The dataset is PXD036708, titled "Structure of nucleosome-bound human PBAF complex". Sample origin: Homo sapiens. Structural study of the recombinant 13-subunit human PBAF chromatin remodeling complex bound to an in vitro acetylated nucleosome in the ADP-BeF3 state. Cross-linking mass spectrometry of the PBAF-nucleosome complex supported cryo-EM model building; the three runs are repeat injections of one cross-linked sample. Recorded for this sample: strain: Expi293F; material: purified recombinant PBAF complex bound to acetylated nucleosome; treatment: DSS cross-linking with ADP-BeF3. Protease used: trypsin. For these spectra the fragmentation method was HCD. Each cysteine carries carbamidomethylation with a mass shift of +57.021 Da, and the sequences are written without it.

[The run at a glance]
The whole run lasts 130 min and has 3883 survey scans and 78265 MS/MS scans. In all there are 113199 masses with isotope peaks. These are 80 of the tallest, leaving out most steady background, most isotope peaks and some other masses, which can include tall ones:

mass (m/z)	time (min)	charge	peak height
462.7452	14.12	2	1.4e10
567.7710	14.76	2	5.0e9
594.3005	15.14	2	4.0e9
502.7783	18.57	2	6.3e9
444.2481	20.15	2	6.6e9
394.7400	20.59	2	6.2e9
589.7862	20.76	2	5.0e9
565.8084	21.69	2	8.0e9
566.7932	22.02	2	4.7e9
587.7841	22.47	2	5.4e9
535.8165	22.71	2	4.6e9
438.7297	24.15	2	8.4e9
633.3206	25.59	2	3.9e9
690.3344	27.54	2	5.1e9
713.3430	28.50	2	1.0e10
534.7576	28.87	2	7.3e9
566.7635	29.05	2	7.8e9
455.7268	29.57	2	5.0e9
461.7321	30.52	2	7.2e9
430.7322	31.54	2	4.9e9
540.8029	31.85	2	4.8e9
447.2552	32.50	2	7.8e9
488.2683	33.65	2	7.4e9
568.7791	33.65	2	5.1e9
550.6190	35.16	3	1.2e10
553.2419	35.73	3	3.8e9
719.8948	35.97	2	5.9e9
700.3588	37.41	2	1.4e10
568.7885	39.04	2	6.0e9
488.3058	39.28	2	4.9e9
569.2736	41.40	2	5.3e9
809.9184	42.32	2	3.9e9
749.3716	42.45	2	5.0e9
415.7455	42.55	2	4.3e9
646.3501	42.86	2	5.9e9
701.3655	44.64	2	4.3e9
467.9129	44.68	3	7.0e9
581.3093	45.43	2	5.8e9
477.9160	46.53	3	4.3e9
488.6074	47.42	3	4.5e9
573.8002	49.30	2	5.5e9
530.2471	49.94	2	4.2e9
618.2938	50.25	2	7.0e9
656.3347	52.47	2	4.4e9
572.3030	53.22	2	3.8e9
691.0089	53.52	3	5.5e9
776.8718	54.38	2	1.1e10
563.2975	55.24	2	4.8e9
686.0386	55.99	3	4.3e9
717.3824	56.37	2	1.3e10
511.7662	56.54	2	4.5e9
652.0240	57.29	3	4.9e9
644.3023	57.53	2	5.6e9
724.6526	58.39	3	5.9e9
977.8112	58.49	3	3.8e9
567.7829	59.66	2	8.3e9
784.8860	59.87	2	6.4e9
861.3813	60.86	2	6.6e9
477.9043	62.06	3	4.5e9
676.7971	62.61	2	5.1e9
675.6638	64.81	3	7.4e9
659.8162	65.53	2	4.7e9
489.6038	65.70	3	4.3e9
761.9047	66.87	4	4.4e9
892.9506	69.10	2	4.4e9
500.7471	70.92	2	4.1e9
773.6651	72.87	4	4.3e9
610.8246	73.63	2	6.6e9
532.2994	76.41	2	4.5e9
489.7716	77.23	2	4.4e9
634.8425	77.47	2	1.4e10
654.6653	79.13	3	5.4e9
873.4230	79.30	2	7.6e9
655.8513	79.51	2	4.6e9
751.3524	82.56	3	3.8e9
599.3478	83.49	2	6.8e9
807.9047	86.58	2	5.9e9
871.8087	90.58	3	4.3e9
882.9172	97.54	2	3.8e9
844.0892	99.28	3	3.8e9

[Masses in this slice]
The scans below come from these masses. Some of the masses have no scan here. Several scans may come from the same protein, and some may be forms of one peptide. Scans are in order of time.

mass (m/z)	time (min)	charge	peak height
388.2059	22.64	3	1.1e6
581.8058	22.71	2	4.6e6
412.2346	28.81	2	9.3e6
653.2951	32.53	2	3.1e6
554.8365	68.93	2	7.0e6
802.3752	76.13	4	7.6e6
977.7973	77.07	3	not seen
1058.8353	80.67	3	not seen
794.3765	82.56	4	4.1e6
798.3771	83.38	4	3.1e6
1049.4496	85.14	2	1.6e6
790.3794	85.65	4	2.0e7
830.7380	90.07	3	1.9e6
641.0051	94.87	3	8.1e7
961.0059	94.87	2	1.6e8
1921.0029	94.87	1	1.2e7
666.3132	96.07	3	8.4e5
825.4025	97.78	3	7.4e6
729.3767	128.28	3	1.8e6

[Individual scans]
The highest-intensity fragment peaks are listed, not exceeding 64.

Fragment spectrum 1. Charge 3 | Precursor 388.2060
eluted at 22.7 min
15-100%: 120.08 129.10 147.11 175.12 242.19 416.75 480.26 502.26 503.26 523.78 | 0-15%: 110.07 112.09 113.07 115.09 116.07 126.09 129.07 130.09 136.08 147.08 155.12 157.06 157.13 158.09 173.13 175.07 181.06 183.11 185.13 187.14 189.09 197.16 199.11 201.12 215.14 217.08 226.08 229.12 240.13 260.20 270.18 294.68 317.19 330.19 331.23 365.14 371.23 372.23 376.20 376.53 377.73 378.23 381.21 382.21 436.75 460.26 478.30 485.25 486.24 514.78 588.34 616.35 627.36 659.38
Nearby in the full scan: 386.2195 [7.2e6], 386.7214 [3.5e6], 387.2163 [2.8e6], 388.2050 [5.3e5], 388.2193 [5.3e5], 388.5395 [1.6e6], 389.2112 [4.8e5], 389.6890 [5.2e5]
Peak identities: y1 +K 147.11, y2 +L 260.20, y3 +A 331.23, y4 +F 478.30, y7^2 +PEK 416.75, y8^2 +S 460.26, y1-H2O 129.10, y1-NH3 130.09, y2-H2O 242.19, b2-H2O 226.08, parent-H2O^3 382.21, Imm-F 120.08
Likeliest peptide: ENSPEKFALK
Posterior probability: 99%

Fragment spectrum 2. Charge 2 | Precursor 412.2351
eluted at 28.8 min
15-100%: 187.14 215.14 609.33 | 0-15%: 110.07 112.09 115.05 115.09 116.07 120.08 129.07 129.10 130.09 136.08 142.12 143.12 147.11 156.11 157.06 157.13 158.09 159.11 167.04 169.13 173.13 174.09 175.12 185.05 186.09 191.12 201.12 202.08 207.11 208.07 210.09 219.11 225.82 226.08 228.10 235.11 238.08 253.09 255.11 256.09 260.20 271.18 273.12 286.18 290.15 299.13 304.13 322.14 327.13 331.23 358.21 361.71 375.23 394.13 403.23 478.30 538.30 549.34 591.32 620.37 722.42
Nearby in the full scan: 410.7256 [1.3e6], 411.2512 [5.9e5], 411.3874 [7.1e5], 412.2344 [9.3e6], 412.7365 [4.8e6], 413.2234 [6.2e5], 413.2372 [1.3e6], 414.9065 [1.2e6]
Peak identities: y1 +R 175.12, y3 +SI 375.23, y4 +Y 538.30, y5 +A 609.33, y6 +I 722.42, y6^2 361.71, b2 +TI 215.14, b3 +A 286.18, y1-NH3 158.09, y2-NH3 271.18, y3-NH3 358.21, y5-H2O 591.32, a2 187.14, int. SI-CO 173.13, int. SI 201.12, int. AY-CO 207.11, int. AY 235.11, int. AYS-H2O 304.13, int. AYS 322.14, Imm-R-NH3 112.09, Imm-Y 136.08
Likeliest peptide: TIAYSIR
Posterior probability: 95%

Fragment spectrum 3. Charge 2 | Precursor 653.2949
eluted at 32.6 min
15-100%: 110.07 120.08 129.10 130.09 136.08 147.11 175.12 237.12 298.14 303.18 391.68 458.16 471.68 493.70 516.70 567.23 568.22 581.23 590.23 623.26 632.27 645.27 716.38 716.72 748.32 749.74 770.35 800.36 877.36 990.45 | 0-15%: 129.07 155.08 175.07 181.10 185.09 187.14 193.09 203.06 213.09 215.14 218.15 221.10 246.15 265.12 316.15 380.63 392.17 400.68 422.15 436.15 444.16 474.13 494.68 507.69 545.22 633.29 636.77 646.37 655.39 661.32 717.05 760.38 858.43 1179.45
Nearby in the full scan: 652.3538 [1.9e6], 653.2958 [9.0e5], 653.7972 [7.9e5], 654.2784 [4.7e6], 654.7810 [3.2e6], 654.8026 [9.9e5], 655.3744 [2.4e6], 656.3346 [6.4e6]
Peak identities: y1 +R 175.12, y2 +Q 303.18, y5 +QSD 633.29, y6 +D 748.32, y7 +E 877.36, y8 +L 990.45, b2 +DS 203.06, b3 +I 316.15, b3-H2O 298.14, a2 175.07
Likeliest peptide: DSILEDQSDQR
Posterior probability: 90%

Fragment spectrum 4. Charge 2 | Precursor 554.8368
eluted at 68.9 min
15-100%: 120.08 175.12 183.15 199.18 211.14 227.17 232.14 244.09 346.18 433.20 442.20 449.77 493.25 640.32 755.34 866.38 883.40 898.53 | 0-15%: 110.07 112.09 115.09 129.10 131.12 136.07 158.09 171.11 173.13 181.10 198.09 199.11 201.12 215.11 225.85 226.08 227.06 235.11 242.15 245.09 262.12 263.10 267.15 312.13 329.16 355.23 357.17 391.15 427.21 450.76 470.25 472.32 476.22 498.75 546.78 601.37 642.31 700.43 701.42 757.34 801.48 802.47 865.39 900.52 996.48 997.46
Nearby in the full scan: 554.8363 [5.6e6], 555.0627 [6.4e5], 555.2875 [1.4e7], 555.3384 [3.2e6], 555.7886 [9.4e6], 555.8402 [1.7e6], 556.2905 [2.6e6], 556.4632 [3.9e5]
Peak identities: y1 +R 175.12, y4 +IAI 472.32, y5 +E 601.37, y6 +V 700.43, y7 +T 801.48, y8 +P 898.53, y8^2 449.77, b2 +PL 211.14, y1-NH3 158.09, a2 183.15, int. PTVE 427.21, Imm-R-NH3 112.09
Likeliest peptide: PLPTVEIAIR
Posterior probability: 99%

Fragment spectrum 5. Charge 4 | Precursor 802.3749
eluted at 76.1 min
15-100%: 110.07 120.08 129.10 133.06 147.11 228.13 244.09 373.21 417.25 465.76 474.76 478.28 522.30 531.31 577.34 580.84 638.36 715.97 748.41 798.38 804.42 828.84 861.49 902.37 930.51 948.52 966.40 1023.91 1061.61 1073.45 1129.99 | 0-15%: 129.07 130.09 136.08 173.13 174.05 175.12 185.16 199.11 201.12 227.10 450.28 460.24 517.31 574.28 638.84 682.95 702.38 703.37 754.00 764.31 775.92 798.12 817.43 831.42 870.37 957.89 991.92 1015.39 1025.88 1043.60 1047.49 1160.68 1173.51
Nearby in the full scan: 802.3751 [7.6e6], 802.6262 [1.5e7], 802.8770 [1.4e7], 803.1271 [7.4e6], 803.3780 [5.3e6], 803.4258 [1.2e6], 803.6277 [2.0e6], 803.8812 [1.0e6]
Peak identities: y1 +K 147.11, y3 +PE 373.21, y4 +S 460.24, y5 +N 574.28, y7 +KE 831.42, y9 +SE 1047.49, y12^2 +W[+31.9898]DM[+15.9949] 764.31, y13^2 +E 828.84, y14^2 +F 902.37, y15^2 +Q 966.40, y16^2 +D 1023.91, y16^3 682.95, y17^2 +V 1073.45, y17^3 715.97, y18^2 +L 1129.99, y19^2 +S 1173.51, b2 +LN 228.13, b4 +IH 478.28, b5 +V 577.34, b7 +GN 748.41, b8 +I 861.49, b9 +S 948.52, b9^2 474.76, b10 +L 1061.61, b10^2 531.31, b11 +V 1160.68, b11^2 580.84, b12^2 +D 638.36, b13^2 +Q 702.38, b14^2 +F 775.92, y1-H2O 129.10, y1-NH3 130.09, y14-CH4SO^2 870.37, y15-NH3^2 957.89, y16-CH4SO^2 991.92, y16-NH3^2 1015.39, b9-H2O 930.51, b9-H2O^2 465.76, b10-H2O 1043.60, b10-H2O^2 522.30, a4 450.28, parent-NH3^4 798.12, int. IS-CO 173.13, int. PE-CO 199.11, int. IS 201.12, int. PE 227.10, int. DQ 244.09, Imm-H 110.07, Imm-F 120.08
Likeliest peptide: LNIHVGNISLVDQFEW[+31.9898]DM[+15.9949]SEKENSPEK
Posterior probability: 85%

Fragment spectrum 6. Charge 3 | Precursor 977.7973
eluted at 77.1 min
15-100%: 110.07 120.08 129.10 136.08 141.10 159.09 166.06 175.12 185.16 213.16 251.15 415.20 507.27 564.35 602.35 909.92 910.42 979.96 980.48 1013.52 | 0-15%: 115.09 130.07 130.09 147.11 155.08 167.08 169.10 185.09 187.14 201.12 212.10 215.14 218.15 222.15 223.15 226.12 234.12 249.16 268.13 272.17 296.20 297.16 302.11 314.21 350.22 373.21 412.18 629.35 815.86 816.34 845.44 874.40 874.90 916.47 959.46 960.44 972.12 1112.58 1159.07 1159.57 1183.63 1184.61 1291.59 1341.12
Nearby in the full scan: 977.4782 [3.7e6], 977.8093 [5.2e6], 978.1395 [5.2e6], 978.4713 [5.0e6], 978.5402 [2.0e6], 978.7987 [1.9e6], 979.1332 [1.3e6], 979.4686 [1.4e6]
Peak identities: y1 +K 147.11, y3 +PE 373.21, y22^2 1291.59, y23^2 +V 1341.12, b2 +IH 251.15, b3 +V 350.22, y1-H2O 129.10, y1-NH3 130.09, a2 223.15, parent-NH3^3 972.12, Imm-H 110.07, Imm-F 120.08, Imm-W 159.09
Likeliest peptide: IHVGNISLVDQFEWDMSEKENSPEK
Posterior probability: 60%

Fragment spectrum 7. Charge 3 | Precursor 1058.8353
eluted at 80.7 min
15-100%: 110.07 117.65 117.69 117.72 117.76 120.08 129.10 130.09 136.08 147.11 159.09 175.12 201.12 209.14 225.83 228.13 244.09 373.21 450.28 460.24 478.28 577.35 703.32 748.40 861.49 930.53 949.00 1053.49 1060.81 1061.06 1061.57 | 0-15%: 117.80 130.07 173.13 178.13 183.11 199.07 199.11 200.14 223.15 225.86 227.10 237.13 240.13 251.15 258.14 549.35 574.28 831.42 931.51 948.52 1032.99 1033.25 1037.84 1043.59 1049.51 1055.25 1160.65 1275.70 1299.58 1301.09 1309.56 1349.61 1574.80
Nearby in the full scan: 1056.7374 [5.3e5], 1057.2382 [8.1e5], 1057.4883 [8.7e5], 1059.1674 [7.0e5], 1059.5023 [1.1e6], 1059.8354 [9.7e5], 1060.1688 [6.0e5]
Compared with scan 5, this peptide measures about 31.99 Da lighter. Shared peaks include scan 5's b7, b8, b9, y1, y3, y4, y5 and y7.
Peak identities: y1 +K 147.11, y3 +PE 373.21, y4 +S 460.24, y5 +N 574.28, y6 +E 703.32, y7 +K 831.42, y11 1309.56, y22^2 1299.58, b2 +LN 228.13, b4 +IH 478.28, b5 +V 577.35, b7 +GN 748.40, b8 +I 861.49, b9 +S 948.52, b12 +LVD 1275.70, y1-H2O 129.10, y1-NH3 130.09, y2-H2O 258.14, b9-NH3 931.51, b10-H2O 1043.59, b23-NH3^2 1349.61, a2 200.14, a4 450.28, a5 549.35, int. IS-CO 173.13, int. IS-H2O 183.11, int. PE-CO 199.11, int. IS 201.12, int. HV-CO 209.14, int. IH-CO 223.15, int. PE 227.10, int. HV 237.13, int. DQ 244.09, int. IH 251.15, Imm-H 110.07, Imm-F 120.08, Imm-W 159.09
Likeliest peptide: LNIHVGNISLVDQFEWDM[+15.9949]SEKENSPEK
Posterior probability: 99%

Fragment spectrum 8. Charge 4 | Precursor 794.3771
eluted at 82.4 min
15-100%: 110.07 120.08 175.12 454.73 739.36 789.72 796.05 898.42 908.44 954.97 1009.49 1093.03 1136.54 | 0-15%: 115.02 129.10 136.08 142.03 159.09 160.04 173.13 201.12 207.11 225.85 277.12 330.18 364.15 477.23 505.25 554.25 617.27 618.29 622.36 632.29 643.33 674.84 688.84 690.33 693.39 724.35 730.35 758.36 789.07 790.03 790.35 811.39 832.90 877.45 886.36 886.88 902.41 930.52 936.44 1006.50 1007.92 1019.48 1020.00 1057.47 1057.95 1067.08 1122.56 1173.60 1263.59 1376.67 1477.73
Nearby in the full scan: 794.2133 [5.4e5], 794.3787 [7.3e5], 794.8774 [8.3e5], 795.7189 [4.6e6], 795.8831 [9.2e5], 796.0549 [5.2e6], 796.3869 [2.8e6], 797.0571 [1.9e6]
Compared with scan 5, this peptide measures about 31.99 Da lighter. Moved by the same mass, divided by the ion's charge: that scan's y14^2 to 886.36, y16^2 to 1007.92, y17^2 to 1057.47.
Peak identities: y14^2 886.36, y16^2 +DQ 1007.92, y17^2 +V 1057.47, y1-H2O 129.10, b9-H2O 930.52, b13-H2O^2 693.39, Imm-H 110.07, Imm-F 120.08, Imm-W 159.09
Likeliest peptide: LNIHVGNISLVDQFEWDM[+15.9949]SEKENSPEK
Posterior probability: 60%

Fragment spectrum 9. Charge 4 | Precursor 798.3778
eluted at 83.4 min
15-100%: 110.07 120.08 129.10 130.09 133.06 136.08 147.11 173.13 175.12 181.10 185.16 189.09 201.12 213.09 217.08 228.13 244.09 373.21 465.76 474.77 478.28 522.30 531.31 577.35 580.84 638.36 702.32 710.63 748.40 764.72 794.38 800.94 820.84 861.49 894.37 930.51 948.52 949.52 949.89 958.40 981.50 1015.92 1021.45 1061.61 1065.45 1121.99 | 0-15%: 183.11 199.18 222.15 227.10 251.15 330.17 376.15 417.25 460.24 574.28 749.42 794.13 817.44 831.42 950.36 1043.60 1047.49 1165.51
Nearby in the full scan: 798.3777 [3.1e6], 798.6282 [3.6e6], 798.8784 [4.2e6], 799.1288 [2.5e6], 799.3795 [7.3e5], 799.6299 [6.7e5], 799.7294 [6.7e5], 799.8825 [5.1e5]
Against scan 5, this peptide measures about 15.99 Da lighter. Recurring here: that scan's b11^2, b12^2, y1, y3, y4, y5, y7 and y9. Moved by the same mass, divided by the ion's charge: that scan's y13^2 to 820.84, y14^2 to 894.37, y15^2 to 958.40, y16^2 to 1015.92, y17^2 to 1065.45.
Peak identities: y1 +K 147.11, y3 +PE 373.21, y4 +S 460.24, y5 +N 574.28, y7 +KE 831.42, y9 +SE 1047.49, y13^2 820.84, y14^2 +F 894.37, y15^2 +Q 958.40, y16^2 +D 1015.92, y17^2 +V 1065.45, y17^3 710.63, y18^2 +L 1121.99, y19^2 +S 1165.51, b2 +LN 228.13, b4 +IH 478.28, b5 +V 577.35, b7 +GN 748.40, b8 +I 861.49, b9 +S 948.52, b9^2 474.77, b10 +L 1061.61, b10^2 531.31, b11^2 +V 580.84, b12^2 +D 638.36, y1-H2O 129.10, y1-NH3 130.09, y15-NH3^2 949.89, b9-H2O 930.51, b9-H2O^2 465.76, b10-H2O 1043.60, b10-H2O^2 522.30, int. IS-CO 173.13, int. IS-H2O 183.11, int. SE-CO 189.09, int. IS 201.12, int. SE 217.08, int. PE 227.10, int. DQ 244.09, int. IH 251.15, Imm-H 110.07, Imm-F 120.08
Likeliest peptide: LNIHVGNISLVDQFEW[+31.9898]DMSEKENSPEK
Posterior probability: 55%
Other contenders: LNIHVGNISLVDQFEWDM[+31.9898]SEKENSPEK 30%
The site of the modification is ambiguous.

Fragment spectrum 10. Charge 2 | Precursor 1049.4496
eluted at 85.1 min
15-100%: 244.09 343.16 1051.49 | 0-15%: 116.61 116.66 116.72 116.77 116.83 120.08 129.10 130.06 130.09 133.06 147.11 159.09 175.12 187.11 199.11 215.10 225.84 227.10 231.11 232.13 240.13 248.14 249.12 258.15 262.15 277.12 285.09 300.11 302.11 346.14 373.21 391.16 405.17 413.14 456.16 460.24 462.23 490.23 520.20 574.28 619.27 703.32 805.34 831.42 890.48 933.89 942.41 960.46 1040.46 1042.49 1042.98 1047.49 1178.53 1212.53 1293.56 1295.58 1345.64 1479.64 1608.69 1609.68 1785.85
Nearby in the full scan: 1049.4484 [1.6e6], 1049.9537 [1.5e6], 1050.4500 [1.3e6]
Compared with scan 7, this peptide measures about 1076.60 Da lighter. The peaks in common include that scan's y1, y3, y4, y5, y6 and y7.
Peak identities: y1 +K 147.11, y3 +PE 373.21, y4 +S 460.24, y5 +N 574.28, y6 +E 703.32, y7 +K 831.42, y8 +E 960.46, y9 +S 1047.49, y10 +M 1178.53, y11 +D 1293.56, y12 +W 1479.64, y13 +E 1608.69, y15^2 +QF 942.41, b2 +VD 215.10, b3 +Q 343.16, b4 +F 490.23, b5 +E 619.27, b6 +W 805.34, y1-H2O 129.10, y1-NH3 130.09, y2-H2O 258.15, y15-NH3^2 933.89, a2 187.11, a4 462.23, parent-H2O^2 1040.46, int. DQF 391.16, int. QFE 405.17, int. DQFE 520.20, Imm-F 120.08, Imm-W 159.09
Likeliest peptide: VDQFEWDMSEKENSPEK
Posterior probability: 99%

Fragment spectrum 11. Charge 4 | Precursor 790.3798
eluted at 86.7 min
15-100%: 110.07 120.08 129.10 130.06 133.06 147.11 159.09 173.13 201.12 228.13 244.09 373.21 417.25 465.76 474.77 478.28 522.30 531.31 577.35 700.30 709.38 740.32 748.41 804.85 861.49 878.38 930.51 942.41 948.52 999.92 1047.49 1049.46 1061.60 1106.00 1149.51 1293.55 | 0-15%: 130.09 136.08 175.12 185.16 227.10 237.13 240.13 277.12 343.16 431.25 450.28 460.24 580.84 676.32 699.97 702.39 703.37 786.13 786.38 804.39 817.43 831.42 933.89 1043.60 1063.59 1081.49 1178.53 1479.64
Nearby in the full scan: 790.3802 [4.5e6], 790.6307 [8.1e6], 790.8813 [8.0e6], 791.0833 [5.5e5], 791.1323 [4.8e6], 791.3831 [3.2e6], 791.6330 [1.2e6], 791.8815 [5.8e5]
Against scan 7, the neutral mass is about 15.99 Da lighter. The peaks in common include scan 7's b5, b7, b8, b9, y1, y3, y4 and y7. Shifted by that mass: scan 7's y11 to 1293.55.
Peak identities: y1 +K 147.11, y3 +PE 373.21, y4 +S 460.24, y7 +KEN 831.42, y9 +SE 1047.49, y10 +M 1178.53, y11 +D 1293.55, y12 +W 1479.64, y12^2 740.32, y13^2 +E 804.85, y14^2 +F 878.38, y15^2 +Q 942.41, y16^2 +D 999.92, y17^2 +V 1049.46, y17^3 699.97, y18^2 +L 1106.00, y19^2 +S 1149.51, b2 +LN 228.13, b4 +IH 478.28, b5 +V 577.35, b7 +GN 748.41, b8 +I 861.49, b8^2 431.25, b9 +S 948.52, b9^2 474.77, b10 +L 1061.60, b10^2 531.31, b11^2 +V 580.84, y1-H2O 129.10, y1-NH3 130.09, y6-H2O^2 343.16, y15-NH3^2 933.89, b9-H2O 930.51, b9-H2O^2 465.76, b10-H2O 1043.60, b10-H2O^2 522.30, a4 450.28, parent-NH3^4 786.13, int. IS-CO 173.13, int. IS 201.12, int. PE 227.10, int. HV 237.13, int. DQ 244.09, int. FE 277.12, Imm-H 110.07, Imm-F 120.08, Imm-W 159.09, y17^3+i 700.30, parent-NH3^4+i 786.38
Likeliest peptide: LNIHVGNISLVDQFEWDMSEKENSPEK
Posterior probability: 99%

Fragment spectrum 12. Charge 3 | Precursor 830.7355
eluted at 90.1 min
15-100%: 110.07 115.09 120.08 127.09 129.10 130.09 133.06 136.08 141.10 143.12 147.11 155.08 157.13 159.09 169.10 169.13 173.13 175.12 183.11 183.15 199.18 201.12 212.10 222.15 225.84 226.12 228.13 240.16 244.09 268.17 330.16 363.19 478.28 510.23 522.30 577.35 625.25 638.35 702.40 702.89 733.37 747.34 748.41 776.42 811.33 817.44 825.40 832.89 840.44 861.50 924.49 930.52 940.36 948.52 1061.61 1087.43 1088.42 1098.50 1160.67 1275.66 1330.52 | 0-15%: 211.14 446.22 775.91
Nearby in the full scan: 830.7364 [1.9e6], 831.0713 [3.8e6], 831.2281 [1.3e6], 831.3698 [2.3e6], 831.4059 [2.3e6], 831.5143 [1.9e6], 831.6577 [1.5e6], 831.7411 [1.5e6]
Relative to scan 7, this peptide measures about 684.30 Da lighter. Shared peaks include scan 7's b2, b4, b5, b7, b8, b9 and y1.
Peak identities: y1 +K 147.11, y3 +SE 363.19, y4 +M[+15.9949] 510.23, y5 +D 625.25, y6 +W 811.33, y7 +E 940.36, y8 +F 1087.43, y10 +DQ 1330.52, b2 +LN 228.13, b4 +IH 478.28, b5 +V 577.35, b7 +GN 748.41, b8 +I 861.50, b9 +S 948.52, b10 +L 1061.61, b11 +V 1160.67, b12^2 +D 638.35, b14^2 +QF 775.91, b15^2 +E 840.44, y1-H2O 129.10, y1-NH3 130.09, y4-CH4SO 446.22, b9-H2O 930.52, b10-H2O^2 522.30, b16-H2O^2 924.49, int. IS-CO 173.13, int. IS-H2O 183.11, int. IS 201.12, int. DQ 244.09, Imm-H 110.07, Imm-F 120.08, Imm-W 159.09, b14^2+i 776.42
Likeliest peptide: LNIHVGNISLVDQFEWDM[+15.9949]SEK
Posterior probability: 99%

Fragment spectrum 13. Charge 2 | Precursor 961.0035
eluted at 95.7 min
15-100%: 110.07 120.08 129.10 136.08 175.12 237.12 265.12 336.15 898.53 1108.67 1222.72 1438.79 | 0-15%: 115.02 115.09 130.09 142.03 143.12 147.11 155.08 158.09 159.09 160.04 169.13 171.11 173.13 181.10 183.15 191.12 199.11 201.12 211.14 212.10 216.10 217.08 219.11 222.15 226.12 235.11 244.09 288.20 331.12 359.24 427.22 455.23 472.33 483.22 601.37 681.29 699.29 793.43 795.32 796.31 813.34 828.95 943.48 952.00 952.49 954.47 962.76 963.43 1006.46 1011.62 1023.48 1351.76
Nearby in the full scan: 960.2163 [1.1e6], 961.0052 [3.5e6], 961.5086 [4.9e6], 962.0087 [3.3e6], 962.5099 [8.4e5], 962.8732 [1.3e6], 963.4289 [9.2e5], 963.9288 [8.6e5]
Relative to scan 4, this peptide measures about 812.33 Da heavier. Recurring here: scan 4's y1, y4 and y8. Shifted by that mass: scan 4's b2 to 1023.48 (b9 here).
Peak identities: y1 +R 175.12, y2 +I 288.20, y3 +A 359.24, y4 +I 472.33, y8 898.53, y9 +L 1011.62, y10 +P 1108.67, y11 +N 1222.72, y12 +E 1351.76, y13 +S 1438.79, y14^2 +F 793.43, y15^2 +A 828.95, b2 +TY 265.12, b3 +A 336.15, b4 +F 483.22, b6 +SE 699.29, b7 +N 813.34, b9 +PL 1023.48, y1-NH3 158.09, b6-H2O 681.29, b7-H2O 795.32, b7-NH3 796.31, a2 237.12, a4 455.23, parent-H2O^2 952.00, parent-NH3^2 952.49, int. PT-CO 171.11, int. TV-CO 173.13, int. PT-H2O 181.10, int. PL-CO 183.15, int. AF-CO 191.12, int. PT 199.11, int. TV 201.12, int. PL 211.14, int. NP 212.10, int. EN-CO 216.10, int. AF 219.11, int. YA 235.11, int. EN 244.09, int. SEN 331.12, int. PTVE 427.22, Imm-F 120.08, Imm-Y 136.08
Likeliest peptide: TYAFSENPLPTVEIAIR
Posterior probability: 99%

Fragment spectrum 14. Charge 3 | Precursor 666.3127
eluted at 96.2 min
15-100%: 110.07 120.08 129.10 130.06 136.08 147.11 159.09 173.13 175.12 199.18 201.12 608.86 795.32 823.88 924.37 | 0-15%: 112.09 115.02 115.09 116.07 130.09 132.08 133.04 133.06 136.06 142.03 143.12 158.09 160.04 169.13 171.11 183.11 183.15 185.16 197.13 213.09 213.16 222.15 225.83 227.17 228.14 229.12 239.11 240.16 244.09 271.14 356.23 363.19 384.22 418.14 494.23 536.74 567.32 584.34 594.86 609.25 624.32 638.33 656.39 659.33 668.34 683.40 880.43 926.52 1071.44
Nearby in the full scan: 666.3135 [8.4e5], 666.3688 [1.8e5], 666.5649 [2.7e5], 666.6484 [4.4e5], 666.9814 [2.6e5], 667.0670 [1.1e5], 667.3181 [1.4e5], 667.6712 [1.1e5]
Peak identities: y1 +K 147.11, y3 +SE 363.19, y4 +M 494.23, y5 +D 609.25, y6 +W 795.32, y7 +E 924.37, y8 +F 1071.44, b3 +VGN 271.14, b4 +I 384.22, b6 +SL 584.34, b7 +V 683.40, y1-NH3 130.09, b6-NH3 567.32, a2 129.10, a4 356.23, Imm-F 120.08, Imm-W 159.09
Likeliest peptide: VGNISLVDQFEWDMSEK
Posterior probability: 99%

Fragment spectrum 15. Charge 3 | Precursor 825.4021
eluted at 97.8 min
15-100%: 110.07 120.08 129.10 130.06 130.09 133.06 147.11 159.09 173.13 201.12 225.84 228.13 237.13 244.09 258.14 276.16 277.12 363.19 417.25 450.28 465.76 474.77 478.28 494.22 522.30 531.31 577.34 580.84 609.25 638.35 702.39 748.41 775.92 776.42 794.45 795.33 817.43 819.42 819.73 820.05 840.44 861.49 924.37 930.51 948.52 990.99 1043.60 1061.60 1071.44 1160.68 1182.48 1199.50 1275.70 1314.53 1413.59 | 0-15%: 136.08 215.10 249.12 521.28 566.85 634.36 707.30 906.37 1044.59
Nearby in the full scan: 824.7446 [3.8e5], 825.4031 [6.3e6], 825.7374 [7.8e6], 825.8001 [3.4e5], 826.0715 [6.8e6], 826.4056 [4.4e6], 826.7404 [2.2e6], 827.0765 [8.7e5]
Against scan 12, the neutral mass is about 16.00 Da lighter. Recurring here: scan 12's b9, b10, b11, b12^2, b14^2, b15^2, y1 and y3. Moved by the same mass: scan 12's y4 to 494.22, y5 to 609.25, y6 to 795.33, y7 to 924.37, y8 to 1071.44.
Peak identities: y1 +K 147.11, y2 +E 276.16, y3 +S 363.19, y4 +M 494.22, y5 +D 609.25, y6 +W 795.33, y7 +E 924.37, y8 +F 1071.44, y9 +Q 1199.50, y10 +D 1314.53, y11 +V 1413.59, y11^2 707.30, b2 +LN 228.13, b4 +IH 478.28, b5 +V 577.34, b6 +G 634.36, b7 +N 748.41, b8 +I 861.49, b9 +S 948.52, b9^2 474.77, b10 +L 1061.60, b10^2 531.31, b11 +V 1160.68, b11^2 580.84, b12 +D 1275.70, b12^2 638.35, b13^2 +Q 702.39, b14^2 +F 775.92, b15^2 +E 840.44, b17^2 +WD 990.99, y1-H2O 129.10, y1-NH3 130.09, y2-H2O 258.14, y9-NH3 1182.48, b9-H2O 930.51, b9-H2O^2 465.76, b10-H2O 1043.60, b10-H2O^2 522.30, a4 450.28, parent-NH3^3 819.73, int. IS-CO 173.13, int. IS 201.12, int. VD 215.10, int. HV 237.13, int. DQ 244.09, int. FE-CO 249.12, int. FE 277.12, Imm-H 110.07, Imm-F 120.08, Imm-W 159.09, b14^2+i 776.42
Likeliest peptide: LNIHVGNISLVDQFEWDMSEK
Posterior probability: 99%

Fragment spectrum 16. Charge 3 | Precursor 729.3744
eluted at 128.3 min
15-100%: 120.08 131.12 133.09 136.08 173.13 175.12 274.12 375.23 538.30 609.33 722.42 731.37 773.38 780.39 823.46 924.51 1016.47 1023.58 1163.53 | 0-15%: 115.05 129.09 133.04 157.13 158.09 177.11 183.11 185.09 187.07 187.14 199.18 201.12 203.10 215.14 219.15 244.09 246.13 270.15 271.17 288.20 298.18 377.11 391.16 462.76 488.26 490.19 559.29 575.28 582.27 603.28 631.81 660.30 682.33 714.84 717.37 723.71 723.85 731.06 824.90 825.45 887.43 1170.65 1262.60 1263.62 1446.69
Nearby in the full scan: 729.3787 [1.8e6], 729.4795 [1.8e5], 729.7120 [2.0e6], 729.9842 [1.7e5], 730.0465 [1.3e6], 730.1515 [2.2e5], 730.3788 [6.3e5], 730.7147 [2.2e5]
Compared with scan 2, this peptide measures about 1362.65 Da heavier. Recurring here: scan 2's y1, y3, y4, y5 and y6.
Peak identities: y1 +R 175.12, y2 +I 288.20, y3 +S 375.23, y4 +Y 538.30, y5 +A 609.33, y6 +I 722.42, y7 +T 823.46, y8 +T 924.51, y8^2 462.76, y9 +V 1023.58, y10 +F 1170.65, b2 +LC 274.12, b4 +SE 490.19, b5 +L 603.28, b6 +G 660.30, b7 +L 773.38, b10 +GGE 1016.47, b11 +F 1163.53, b12 +V 1262.60, y1-NH3 158.09, y2-NH3 271.17, b14-H2O 1446.69, a2 246.13, a5 575.28, parent-NH3^3 723.71, int. GG 115.05, int. VT-CO 173.13, int. VT-H2O 183.11, int. TT-H2O 185.09, int. GE 187.07, int. TI-CO 187.14, int. VT 201.12, int. TT 203.10, int. TI 215.14, int. GGE 244.09, int. CSE 377.11, int. GGEF 391.16, Imm-F 120.08, Imm-C(cam) 133.04, Imm-Y 136.08
Likeliest peptide: LCSELGLGGEFVTTIAYSIR
Posterior probability: 99%

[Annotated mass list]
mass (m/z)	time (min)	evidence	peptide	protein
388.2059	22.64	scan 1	ENSPEKFALK	SMARCB1
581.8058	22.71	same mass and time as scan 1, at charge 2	ENSPEKFALK	SMARCB1
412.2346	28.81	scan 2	TIAYSIR	SMARCB1
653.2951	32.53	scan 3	DSILEDQSDQR	SMARCB1
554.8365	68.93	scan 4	PLPTVEIAIR	SMARCB1
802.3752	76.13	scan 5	LNIHVGNISLVDQFEW[+31.9898]DM[+15.9949]SEKENSPEK	SMARCB1
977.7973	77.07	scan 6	IHVGNISLVDQFEWDMSEKENSPEK (uncertain)	SMARCB1, if the peptide is right
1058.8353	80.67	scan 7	LNIHVGNISLVDQFEWDM[+15.9949]SEKENSPEK	SMARCB1
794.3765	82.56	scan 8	LNIHVGNISLVDQFEWDM[+15.9949]SEKENSPEK (uncertain)	SMARCB1, if the peptide is right
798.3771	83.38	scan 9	LNIHVGNISLVDQFEW[+31.9898]DMSEKENSPEK (site uncertain)	SMARCB1
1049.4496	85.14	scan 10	VDQFEWDMSEKENSPEK	SMARCB1
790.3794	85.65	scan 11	LNIHVGNISLVDQFEWDMSEKENSPEK	SMARCB1
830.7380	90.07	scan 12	LNIHVGNISLVDQFEWDM[+15.9949]SEK	SMARCB1
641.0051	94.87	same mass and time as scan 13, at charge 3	TYAFSENPLPTVEIAIR	SMARCB1
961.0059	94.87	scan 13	TYAFSENPLPTVEIAIR	SMARCB1
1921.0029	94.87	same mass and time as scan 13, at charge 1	TYAFSENPLPTVEIAIR	SMARCB1
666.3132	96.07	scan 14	VGNISLVDQFEWDMSEK	SMARCB1
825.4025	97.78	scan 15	LNIHVGNISLVDQFEWDMSEK	SMARCB1
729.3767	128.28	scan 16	LCSELGLGGEFVTTIAYSIR	SMARCB1

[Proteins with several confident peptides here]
- Scans 1, 2, 3, 4, 5, 7, 9, 10, 11, 12, 13, 14, 15 and 16: 10 peptides of SWI/SNF-related matrix-associated actin-dependent regulator of chromatin subfamily B member 1 (SMARCB1, Q12824). These scans cover residues 251-261, 266-316 and 325-341 of its 385 residues. Scans 6 and 8 may belong here too.